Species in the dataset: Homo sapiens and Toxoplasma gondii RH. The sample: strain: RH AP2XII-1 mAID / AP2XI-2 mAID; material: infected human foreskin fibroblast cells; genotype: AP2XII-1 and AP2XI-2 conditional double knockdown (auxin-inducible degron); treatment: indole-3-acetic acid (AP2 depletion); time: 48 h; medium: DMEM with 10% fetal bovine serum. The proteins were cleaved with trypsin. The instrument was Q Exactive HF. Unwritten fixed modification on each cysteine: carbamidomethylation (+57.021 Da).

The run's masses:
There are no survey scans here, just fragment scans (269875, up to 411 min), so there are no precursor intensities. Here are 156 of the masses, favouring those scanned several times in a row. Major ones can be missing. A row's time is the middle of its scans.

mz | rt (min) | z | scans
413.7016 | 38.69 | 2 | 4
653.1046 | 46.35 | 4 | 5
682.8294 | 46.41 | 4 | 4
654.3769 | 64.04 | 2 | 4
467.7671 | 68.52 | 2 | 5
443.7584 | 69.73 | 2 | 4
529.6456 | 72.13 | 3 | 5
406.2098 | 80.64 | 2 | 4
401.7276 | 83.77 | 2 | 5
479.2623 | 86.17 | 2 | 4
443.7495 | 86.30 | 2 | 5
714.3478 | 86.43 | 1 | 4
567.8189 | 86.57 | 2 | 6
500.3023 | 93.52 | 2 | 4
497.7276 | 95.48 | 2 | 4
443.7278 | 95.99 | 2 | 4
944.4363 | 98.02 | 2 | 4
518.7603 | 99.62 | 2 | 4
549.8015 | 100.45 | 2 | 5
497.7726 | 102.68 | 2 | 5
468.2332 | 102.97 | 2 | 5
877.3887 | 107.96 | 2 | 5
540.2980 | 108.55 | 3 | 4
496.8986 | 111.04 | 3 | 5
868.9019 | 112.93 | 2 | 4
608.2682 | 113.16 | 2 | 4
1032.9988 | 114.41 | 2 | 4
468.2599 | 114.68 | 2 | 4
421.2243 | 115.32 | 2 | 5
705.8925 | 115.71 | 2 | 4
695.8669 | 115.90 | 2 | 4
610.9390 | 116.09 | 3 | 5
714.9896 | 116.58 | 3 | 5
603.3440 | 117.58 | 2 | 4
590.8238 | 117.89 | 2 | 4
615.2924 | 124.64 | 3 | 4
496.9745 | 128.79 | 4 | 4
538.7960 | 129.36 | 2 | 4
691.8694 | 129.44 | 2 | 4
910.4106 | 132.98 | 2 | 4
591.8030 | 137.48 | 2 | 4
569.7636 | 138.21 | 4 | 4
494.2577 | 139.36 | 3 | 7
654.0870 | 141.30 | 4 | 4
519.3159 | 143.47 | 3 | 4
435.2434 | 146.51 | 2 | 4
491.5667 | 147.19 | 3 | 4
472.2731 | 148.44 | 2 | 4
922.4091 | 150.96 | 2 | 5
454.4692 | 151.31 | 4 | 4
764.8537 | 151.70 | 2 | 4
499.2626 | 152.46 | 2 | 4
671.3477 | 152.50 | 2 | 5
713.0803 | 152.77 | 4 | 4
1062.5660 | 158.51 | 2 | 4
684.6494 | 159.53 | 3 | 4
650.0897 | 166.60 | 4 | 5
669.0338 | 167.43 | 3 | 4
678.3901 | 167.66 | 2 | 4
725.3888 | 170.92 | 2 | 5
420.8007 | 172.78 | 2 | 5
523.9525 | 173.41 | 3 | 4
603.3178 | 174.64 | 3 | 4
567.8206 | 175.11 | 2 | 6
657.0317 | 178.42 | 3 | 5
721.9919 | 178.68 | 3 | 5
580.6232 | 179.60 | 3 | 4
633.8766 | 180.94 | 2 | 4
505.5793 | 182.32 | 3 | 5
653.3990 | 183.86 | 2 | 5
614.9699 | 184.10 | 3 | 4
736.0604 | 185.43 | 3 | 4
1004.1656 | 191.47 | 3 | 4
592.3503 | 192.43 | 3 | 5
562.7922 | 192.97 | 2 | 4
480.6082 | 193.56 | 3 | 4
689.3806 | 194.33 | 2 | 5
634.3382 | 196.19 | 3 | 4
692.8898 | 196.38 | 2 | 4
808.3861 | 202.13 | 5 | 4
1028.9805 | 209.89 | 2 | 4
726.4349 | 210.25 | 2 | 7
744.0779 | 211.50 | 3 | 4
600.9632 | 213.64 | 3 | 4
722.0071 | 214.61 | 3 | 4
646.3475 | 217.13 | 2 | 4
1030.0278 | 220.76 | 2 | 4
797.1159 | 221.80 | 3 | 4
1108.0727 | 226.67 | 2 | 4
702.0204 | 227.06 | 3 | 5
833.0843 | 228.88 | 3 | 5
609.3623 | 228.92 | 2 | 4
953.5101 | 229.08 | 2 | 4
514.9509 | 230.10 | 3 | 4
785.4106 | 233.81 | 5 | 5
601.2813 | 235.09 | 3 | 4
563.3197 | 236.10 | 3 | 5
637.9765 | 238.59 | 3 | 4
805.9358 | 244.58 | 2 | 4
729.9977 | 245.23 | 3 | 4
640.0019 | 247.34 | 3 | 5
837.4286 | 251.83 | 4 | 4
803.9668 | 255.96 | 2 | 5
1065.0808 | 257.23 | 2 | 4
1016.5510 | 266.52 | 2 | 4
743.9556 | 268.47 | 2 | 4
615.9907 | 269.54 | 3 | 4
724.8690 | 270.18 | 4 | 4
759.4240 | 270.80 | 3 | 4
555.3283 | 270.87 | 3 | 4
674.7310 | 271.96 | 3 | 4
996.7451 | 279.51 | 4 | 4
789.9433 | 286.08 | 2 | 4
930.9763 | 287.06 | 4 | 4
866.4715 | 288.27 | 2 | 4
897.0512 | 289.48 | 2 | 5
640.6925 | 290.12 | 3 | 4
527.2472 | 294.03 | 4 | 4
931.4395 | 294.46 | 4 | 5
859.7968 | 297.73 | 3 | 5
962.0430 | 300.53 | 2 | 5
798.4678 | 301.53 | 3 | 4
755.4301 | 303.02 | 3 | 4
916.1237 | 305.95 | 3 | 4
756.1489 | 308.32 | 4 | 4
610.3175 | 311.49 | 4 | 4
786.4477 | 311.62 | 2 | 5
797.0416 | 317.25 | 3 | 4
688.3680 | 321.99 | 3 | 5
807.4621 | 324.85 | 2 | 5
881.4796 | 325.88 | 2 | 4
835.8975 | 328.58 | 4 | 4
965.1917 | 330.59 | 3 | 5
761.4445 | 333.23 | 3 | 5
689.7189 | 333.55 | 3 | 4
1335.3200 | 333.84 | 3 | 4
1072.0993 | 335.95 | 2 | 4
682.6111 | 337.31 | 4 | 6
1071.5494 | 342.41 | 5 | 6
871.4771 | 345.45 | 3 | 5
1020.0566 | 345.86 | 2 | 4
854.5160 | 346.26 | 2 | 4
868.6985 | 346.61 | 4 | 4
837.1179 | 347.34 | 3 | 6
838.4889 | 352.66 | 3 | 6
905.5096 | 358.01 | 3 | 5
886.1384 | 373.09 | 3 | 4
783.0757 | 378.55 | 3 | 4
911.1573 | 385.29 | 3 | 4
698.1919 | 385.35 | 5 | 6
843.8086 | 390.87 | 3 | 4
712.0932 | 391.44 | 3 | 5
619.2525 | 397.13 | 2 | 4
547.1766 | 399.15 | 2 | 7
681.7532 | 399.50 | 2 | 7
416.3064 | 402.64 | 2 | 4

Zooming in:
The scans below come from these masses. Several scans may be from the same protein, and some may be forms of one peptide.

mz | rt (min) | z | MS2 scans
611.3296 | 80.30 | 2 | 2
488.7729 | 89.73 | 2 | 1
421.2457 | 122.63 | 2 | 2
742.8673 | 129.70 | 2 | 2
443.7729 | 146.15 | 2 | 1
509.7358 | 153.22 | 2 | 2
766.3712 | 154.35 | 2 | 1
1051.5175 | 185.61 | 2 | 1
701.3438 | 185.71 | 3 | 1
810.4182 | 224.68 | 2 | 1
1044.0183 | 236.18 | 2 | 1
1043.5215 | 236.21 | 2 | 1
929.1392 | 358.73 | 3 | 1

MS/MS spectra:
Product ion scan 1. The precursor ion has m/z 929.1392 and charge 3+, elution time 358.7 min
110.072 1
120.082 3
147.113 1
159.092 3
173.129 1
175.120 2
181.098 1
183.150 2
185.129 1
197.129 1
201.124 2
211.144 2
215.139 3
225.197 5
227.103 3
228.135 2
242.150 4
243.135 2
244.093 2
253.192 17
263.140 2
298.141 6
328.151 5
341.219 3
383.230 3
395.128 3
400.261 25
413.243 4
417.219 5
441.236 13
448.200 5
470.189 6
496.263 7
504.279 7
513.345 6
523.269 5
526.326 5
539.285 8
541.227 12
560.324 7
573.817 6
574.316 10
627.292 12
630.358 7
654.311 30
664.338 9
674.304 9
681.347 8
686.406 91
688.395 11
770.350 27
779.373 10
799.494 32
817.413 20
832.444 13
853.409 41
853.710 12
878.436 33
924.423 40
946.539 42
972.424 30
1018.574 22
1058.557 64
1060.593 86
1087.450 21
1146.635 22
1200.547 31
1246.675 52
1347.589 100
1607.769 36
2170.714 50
Candidate sequences:
1) AGDPEALQAALENQMWNFLPTEIVK (90%)
Protein: Gamma-soluble NSF attachment protein (BN1205_011930, V4YNK5, Toxoplasma gondii)
Labelled peaks:
y6 686.406
y10 1246.675
b9 853.409
y7 799.494
b7 654.311
internal-LPTE 441.236
b6 541.227
internal-PEALQ 539.285
b5 470.189
internal-PEA 298.141
internal-PTE 328.151
internal-WNF 448.200
imm W 159.092
imm F 120.082
b3 244.093
y1 147.113

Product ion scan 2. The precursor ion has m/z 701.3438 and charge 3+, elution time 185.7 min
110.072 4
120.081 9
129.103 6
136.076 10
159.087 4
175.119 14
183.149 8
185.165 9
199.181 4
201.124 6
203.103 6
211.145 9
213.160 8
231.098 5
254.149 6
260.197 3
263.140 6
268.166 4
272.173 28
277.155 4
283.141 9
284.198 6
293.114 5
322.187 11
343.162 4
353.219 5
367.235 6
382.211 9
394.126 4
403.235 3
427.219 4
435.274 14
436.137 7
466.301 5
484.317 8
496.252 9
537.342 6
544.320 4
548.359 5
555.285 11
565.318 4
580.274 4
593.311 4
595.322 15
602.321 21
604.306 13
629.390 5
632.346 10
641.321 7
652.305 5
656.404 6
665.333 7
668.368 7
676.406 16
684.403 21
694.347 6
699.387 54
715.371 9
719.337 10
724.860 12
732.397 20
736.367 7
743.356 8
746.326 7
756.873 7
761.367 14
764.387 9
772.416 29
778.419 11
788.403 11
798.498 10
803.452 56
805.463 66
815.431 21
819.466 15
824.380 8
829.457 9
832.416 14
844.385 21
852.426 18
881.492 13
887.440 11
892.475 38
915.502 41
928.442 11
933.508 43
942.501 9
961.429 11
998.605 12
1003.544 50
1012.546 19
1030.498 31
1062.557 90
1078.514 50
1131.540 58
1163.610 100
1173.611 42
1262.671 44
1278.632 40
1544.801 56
Candidate sequences:
1) DDYIGM(+15.99)ADVTLSPIVYGTR (90%)
Protein: Elicitor-responsive protein (TGVEG_202830, V4YXX0, Toxoplasma gondii)
Labelled peaks:
y7 805.463
y5 595.322
y1 175.119
imm Y 136.076
y4 496.252
b3 394.126
y7++ 403.235
Probable co-eluting peptide: VLATVAPGQVTEEQQLLFR (3+), giving b2 213.160, b3 284.198, y2 322.187, y3 435.274, b5 484.317, y4 548.359, y8 1062.557, y9 1163.610, y10 1262.671

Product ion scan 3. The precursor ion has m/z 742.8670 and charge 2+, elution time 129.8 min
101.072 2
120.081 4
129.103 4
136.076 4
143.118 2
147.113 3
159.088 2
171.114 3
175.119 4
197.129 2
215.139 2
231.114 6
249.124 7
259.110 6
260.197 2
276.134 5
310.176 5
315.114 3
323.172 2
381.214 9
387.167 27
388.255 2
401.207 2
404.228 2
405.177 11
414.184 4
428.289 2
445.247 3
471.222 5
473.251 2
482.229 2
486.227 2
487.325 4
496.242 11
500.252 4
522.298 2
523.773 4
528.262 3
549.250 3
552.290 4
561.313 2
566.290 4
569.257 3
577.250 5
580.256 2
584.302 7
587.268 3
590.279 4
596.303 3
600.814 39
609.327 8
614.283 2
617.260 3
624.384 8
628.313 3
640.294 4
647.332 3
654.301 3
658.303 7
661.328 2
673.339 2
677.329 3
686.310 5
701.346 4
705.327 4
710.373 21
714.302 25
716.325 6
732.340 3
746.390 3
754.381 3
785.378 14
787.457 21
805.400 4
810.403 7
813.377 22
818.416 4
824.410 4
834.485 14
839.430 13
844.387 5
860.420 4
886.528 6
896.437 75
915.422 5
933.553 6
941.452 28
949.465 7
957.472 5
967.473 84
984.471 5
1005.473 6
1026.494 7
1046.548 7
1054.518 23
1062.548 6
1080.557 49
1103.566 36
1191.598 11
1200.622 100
Candidate sequences:
1) EFQLAGETLDAYK (99%)
Protein: Gamma-soluble NSF attachment protein (BN1205_011930, V4YNK5, Toxoplasma gondii)
Labelled peaks:
y9 967.473
y8 896.437
y10 1080.557
b3-H2O 387.167
y6 710.373
y4 496.242
b3 405.177
y11-NH3 1191.598
y3 381.214
y5 609.327
y9-H2O 949.465
a2 249.124
y10-H2O 1062.548
b2-H2O 259.110
y2 310.176
imm F 120.081
imm Y 136.076
y1-H2O 129.103
b4-H2O 500.252
b6-H2O 628.313
y1 147.113
y11-NH3++ 596.303
imm Q 101.072
internal-GETL 401.207

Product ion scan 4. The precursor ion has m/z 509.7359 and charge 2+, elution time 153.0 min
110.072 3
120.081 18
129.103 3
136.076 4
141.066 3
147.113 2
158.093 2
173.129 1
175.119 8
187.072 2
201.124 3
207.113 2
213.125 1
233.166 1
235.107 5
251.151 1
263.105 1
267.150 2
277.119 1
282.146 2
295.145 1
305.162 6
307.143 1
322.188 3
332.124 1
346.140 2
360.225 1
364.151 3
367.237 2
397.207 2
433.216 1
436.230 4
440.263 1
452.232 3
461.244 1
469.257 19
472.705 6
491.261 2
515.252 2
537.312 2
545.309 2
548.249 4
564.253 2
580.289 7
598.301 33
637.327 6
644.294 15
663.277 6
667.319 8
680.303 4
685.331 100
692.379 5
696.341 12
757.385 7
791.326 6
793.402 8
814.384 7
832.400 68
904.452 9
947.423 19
Candidate sequences:
1) ADFSEFFR (99%)
Protein: Gamma-soluble NSF attachment protein (BN1205_011930, V4YNK5, Toxoplasma gondii)
Labelled peaks:
y5 685.331
y6 832.400
y4 598.301
y7 947.423
y3 469.257
imm F 120.081
y1 175.119
y5-H2O 667.319
y6-H2O 814.384
y4-H2O 580.289
y2-NH3 305.162
internal-FS 235.107
y2 322.188
y3-NH3 452.232
internal-FSE 364.151
internal-FS-CO 207.113
b2 187.072
internal-FF-CO 267.150
internal-FSE-H2O 346.140
y1-NH3 158.093
internal-EF 277.119
internal-FF 295.145
internal-DF 263.105

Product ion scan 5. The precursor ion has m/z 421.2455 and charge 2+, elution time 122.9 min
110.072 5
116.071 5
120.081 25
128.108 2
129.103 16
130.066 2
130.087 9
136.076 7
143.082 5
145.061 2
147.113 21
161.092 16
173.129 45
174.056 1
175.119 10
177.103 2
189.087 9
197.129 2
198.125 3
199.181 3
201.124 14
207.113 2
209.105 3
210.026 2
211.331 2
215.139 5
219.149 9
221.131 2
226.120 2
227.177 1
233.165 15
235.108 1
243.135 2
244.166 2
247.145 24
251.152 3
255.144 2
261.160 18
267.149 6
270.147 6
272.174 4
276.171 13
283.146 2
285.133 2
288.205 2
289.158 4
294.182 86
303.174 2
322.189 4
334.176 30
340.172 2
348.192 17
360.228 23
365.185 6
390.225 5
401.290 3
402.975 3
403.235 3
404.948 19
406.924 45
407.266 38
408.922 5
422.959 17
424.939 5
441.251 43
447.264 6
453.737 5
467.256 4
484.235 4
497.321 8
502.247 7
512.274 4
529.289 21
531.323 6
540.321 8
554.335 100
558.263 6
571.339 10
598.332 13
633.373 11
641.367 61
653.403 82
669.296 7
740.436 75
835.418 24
Candidate sequences:
1) TSVFLFK (99%)
Protein: Gamma-soluble NSF attachment protein (BN1205_011930, V4YNK5, Toxoplasma gondii)
Labelled peaks:
y4 554.335
y2 294.182
y5 653.403
y6 740.436
y3 407.266
internal-SVF 334.176
imm F 120.081
internal-VF 247.145
internal-VFL 360.228
y1 147.113
internal-FL 261.160
y1-H2O 129.103
a2 161.092
internal-FL-CO 233.165
y2-H2O 276.171
y1-NH3 130.087
internal-VF-CO 219.149
b2 189.087
internal-SVFL 447.264
b3-H2O 270.147

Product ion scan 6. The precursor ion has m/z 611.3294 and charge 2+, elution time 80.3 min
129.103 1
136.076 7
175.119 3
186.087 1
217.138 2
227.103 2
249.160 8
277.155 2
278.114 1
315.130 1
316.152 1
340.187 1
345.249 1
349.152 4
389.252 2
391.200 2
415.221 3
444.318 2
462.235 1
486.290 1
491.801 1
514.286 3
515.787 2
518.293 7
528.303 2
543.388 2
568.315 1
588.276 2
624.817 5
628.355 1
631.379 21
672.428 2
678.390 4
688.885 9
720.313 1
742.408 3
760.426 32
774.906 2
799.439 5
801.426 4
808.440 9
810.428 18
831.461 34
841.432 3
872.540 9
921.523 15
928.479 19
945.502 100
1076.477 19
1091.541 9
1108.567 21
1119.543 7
Candidate sequences:
1) LYNAEIELTR (99%)
Protein: Elicitor-responsive protein (TGVEG_202830, V4YXX0, Toxoplasma gondii)
Labelled peaks:
y8 945.502
y7 831.461
y6 760.426
y9 1108.567
y5 631.379
b8-H2O 928.479
y9-NH3 1091.541
a2 249.160
y4 518.293
imm Y 136.076
internal-YNA 349.152
y6-H2O 742.408
y1 175.119
b2 277.155
y3 389.252
b3 391.200
internal-YN 278.114
b4 462.235
internal-NA 186.087
internal-NAE 315.130

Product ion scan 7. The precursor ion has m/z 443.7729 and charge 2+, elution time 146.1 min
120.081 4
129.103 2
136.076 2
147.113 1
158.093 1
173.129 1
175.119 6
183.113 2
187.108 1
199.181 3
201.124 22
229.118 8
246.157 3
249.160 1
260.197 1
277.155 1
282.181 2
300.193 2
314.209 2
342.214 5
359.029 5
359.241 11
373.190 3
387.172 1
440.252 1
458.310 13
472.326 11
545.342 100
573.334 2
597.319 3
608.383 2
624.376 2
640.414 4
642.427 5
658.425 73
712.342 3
Candidate sequences:
1) DLISVLAR (99%)
Protein: Gamma-soluble NSF attachment protein (BN1205_011930, V4YNK5, Toxoplasma gondii)
Labelled peaks:
y5 545.342
y6 658.425
a2 201.124
y4 458.310
y3 359.241
b2 229.118
y1 175.119
y3-NH3 342.214
y6-H2O 640.414
y2 246.157
a3 314.209
internal-ISV 300.193
internal-ISV-H2O 282.181
internal-SV 187.108
y1-NH3 158.093

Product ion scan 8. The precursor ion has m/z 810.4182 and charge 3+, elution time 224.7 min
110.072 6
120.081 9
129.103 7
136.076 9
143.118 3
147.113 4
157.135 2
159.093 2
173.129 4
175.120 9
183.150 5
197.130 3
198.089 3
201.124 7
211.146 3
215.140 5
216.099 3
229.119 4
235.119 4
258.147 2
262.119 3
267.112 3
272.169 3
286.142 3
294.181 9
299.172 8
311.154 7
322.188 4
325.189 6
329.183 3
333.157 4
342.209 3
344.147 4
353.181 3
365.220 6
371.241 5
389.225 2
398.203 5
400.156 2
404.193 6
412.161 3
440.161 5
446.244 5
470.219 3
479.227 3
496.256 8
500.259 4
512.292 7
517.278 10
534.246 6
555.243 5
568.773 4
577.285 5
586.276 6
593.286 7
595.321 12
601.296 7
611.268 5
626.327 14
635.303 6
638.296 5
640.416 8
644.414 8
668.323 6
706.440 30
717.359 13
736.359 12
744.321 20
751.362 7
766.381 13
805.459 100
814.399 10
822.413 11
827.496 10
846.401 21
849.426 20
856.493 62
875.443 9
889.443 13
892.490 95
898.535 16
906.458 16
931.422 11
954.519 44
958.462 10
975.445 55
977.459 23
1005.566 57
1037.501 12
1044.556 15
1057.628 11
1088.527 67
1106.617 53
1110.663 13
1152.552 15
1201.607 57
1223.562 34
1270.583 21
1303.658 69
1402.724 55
Candidate sequences:
1) LTKDDYIGMADVTLSPIVYGTR via the M+1 peak (99%)
Protein: Elicitor-responsive protein (TGVEG_202830, V4YXX0, Toxoplasma gondii)
Labelled peaks:
y7 805.459
y8 892.490
y9 1005.566
y10 1106.617
b11 1223.562
b7 849.426
b8 906.458
b8-NH3 889.443
y5 595.321
b6 736.359
b9 1037.501
imm Y 136.076
y1 175.120
y4 496.256
b2 215.140
y4-NH3 479.227
internal-ADV 286.142
b2-H2O 197.130

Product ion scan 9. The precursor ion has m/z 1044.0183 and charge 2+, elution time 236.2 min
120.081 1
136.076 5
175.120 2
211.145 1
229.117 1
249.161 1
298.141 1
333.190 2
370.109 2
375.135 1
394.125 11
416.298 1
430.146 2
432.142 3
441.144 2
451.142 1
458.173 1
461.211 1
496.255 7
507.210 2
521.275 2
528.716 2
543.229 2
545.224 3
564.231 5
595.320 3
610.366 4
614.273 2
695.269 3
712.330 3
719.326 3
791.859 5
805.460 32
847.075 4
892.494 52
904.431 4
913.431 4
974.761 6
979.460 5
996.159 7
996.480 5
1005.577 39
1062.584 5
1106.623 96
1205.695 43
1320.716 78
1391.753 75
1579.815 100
Candidate sequences:
1) DDYIGMADVTLSPIVYGTR via the M+1 peak (99%)
Protein: Elicitor-responsive protein (TGVEG_202830, V4YXX0, Toxoplasma gondii)
Labelled peaks:
y15 1579.815
y10 1106.623
y12 1320.716
y13 1391.753
y8 892.494
y11 1205.695
y9 1005.577
y7 805.460
b3 394.125
y4 496.255
imm Y 136.076
b5 564.231
y5 595.320
b6 695.269
b4 507.210
y1 175.120
y3 333.190
internal-GMAD 375.135
internal-PI 211.145

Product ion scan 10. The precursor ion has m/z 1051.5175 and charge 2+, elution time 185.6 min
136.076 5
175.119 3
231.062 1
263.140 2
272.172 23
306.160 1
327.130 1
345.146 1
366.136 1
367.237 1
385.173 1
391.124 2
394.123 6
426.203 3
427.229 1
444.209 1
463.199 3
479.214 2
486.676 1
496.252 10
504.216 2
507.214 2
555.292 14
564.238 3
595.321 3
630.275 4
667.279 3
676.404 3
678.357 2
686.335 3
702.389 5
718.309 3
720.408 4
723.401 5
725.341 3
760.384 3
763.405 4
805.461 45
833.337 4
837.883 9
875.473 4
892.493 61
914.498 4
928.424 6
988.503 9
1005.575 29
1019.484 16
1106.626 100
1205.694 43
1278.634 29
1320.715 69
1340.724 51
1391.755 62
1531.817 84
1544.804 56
The same neutral mass as scan 2, at another charge and at about the same time. Recurring here: scan 2's b3, y1, y4, y5 and y7.
Candidate sequences:
1) DDYIGM(+15.99)ADVTLSPIVYGTR (99%)
Protein: Elicitor-responsive protein (TGVEG_202830, V4YXX0, Toxoplasma gondii)
Labelled peaks:
y10 1106.626
y15-CH4SO 1531.817
y12 1320.715
y13 1391.755
y8 892.493
y7 805.461
y11 1205.694
y9 1005.575
y4 496.252
b3 394.123
imm Y 136.076
b8-CH4SO 833.337
y8-NH3 875.473
b7-CH4SO 718.309
y5 595.321
b5 564.238
y1 175.119
a4 479.214
internal-VY 263.140
b4 507.214
b2 231.062
a3 366.136

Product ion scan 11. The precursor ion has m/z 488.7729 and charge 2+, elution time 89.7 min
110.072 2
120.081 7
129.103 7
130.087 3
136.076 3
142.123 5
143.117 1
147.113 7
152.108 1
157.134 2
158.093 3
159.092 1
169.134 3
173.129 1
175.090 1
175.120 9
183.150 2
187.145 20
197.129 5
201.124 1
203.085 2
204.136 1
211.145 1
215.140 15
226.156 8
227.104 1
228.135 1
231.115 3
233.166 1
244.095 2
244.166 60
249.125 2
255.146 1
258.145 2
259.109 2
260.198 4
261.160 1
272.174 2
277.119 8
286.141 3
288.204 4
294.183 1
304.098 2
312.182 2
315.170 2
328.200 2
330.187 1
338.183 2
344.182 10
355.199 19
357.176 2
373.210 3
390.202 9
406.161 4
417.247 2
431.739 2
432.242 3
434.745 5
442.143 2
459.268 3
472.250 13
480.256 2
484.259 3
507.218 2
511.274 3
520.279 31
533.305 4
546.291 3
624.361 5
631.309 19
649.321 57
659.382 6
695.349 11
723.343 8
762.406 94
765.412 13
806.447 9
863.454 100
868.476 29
Candidate sequences:
1) ITIEFEPK (99%)
Protein: Elicitor-responsive protein (TGVEG_202830, V4YXX0, Toxoplasma gondii)
Labelled peaks:
y7 863.454
y6 762.406
y2 244.166
y5 649.321
y4 520.279
a2 187.145
y5-H2O 631.309
y3-H2O 355.199
b2 215.140
internal-TIE 344.182
internal-IEF 390.202
internal-EF 277.119
y2-H2O 226.156
y1-H2O 129.103
y1 147.113
imm F 120.081
b2-H2O 197.129
internal-EFE 406.161
y3 373.210
y1-NH3 130.087
precursor-NH3++ 480.256
internal-EF-CO 249.125
internal-EF-H2O 259.109
internal-EP 227.104

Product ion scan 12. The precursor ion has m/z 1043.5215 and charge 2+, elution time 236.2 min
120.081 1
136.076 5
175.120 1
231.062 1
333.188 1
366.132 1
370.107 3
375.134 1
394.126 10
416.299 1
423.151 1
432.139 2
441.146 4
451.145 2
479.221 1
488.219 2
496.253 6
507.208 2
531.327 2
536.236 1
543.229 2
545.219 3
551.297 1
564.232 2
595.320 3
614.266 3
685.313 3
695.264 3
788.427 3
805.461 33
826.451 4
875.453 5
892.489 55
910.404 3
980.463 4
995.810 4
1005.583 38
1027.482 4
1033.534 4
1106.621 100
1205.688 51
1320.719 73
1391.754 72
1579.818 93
Relative to scan 2, the neutral mass is about 15.98 Da lighter. Shared peaks include scan 2's b3, y1, y4, y5 and y7.
Candidate sequences:
1) DDYIGMADVTLSPIVYGTR (90%)
Protein: Elicitor-responsive protein (TGVEG_202830, V4YXX0, Toxoplasma gondii)
Labelled peaks:
y10 1106.621
y15 1579.818
y12 1320.719
y13 1391.754
y8 892.489
y11 1205.688
y9 1005.583
y7 805.461
b3 394.126
y4 496.253
imm Y 136.076
b6 695.264
y5 595.320
y7-NH3 788.427
b5 564.232
b4 507.208
y4-NH3 479.221
y1 175.120
a5 536.236
y3 333.188
a3 366.132
internal-GMAD 375.134
b2 231.062

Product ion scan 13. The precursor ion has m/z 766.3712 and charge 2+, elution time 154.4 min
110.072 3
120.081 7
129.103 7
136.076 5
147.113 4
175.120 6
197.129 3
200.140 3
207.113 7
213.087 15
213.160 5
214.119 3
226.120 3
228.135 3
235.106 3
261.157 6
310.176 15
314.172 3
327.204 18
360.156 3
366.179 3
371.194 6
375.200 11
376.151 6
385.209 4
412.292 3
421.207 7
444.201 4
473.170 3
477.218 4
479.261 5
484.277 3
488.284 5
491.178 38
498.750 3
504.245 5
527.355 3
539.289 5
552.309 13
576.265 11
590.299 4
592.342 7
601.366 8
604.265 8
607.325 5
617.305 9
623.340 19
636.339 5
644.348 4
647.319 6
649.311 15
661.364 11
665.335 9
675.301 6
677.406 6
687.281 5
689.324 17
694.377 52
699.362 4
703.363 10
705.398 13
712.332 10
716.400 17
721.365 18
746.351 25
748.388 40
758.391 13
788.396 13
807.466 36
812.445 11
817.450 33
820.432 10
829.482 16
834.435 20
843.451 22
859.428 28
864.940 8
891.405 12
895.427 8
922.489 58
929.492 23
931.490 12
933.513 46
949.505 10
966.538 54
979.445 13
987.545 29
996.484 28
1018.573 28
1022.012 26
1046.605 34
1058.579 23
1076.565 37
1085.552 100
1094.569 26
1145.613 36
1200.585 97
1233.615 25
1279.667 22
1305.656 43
Candidate sequences:
1) FSPDYDIAALEYK (99%)
Protein: Gamma-soluble NSF attachment protein (BN1205_011930, V4YNK5, Toxoplasma gondii)
Labelled peaks:
y9 1085.552
y10 1200.585
y8 922.489
y6 694.377
internal-PDYD 491.178
y7 807.466
y5 623.340
y2 310.176
y4 552.309
internal-PDYDI 604.265
imm F 120.081
y3-H2O 421.207
y1-H2O 129.103
a2 207.113
internal-DIAA 371.194
internal-PDYDIA 675.301
internal-PDY 376.151
imm Y 136.076
y1 147.113
internal-AALE 385.209
internal-ALE 314.172
b2 235.106

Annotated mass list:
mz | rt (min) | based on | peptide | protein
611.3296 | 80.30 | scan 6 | LYNAEIELTR | Elicitor-responsive protein (V4YXX0)
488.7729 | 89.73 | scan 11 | ITIEFEPK | Elicitor-responsive protein (V4YXX0)
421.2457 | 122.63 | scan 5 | TSVFLFK | Gamma-soluble NSF attachment protein (V4YNK5)
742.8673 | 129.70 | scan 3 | EFQLAGETLDAYK | Gamma-soluble NSF attachment protein (V4YNK5)
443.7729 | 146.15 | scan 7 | DLISVLAR | Gamma-soluble NSF attachment protein (V4YNK5)
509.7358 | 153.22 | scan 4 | ADFSEFFR | Gamma-soluble NSF attachment protein (V4YNK5)
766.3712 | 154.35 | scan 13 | FSPDYDIAALEYK | Gamma-soluble NSF attachment protein (V4YNK5)
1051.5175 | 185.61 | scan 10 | DDYIGM(+15.99)ADVTLSPIVYGTR | Elicitor-responsive protein (V4YXX0)
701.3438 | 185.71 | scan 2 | DDYIGM(+15.99)ADVTLSPIVYGTR | Elicitor-responsive protein (V4YXX0)
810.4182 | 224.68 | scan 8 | LTKDDYIGMADVTLSPIVYGTR via the M+1 peak | Elicitor-responsive protein (V4YXX0)
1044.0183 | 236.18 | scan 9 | DDYIGMADVTLSPIVYGTR via the M+1 peak | Elicitor-responsive protein (V4YXX0)
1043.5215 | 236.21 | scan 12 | DDYIGMADVTLSPIVYGTR | Elicitor-responsive protein (V4YXX0)
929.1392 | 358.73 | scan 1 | AGDPEALQAALENQMWNFLPTEIVK | Gamma-soluble NSF attachment protein (V4YNK5)

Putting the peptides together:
- Scans 1, 3, 4, 5, 7 and 13: 6 peptides of Gamma-soluble NSF attachment protein (BN1205_011930, V4YNK5, Toxoplasma gondii). These scans cover residues 37-56, 115-122, 187-194 and 260-297 of its 407 residues.
- Scans 2, 6, 8, 9, 10, 11 and 12: 4 peptides of Elicitor-responsive protein (TGVEG_202830, V4YXX0, Toxoplasma gondii). These scans cover residues 138-169 and 180-187 of its 306 residues.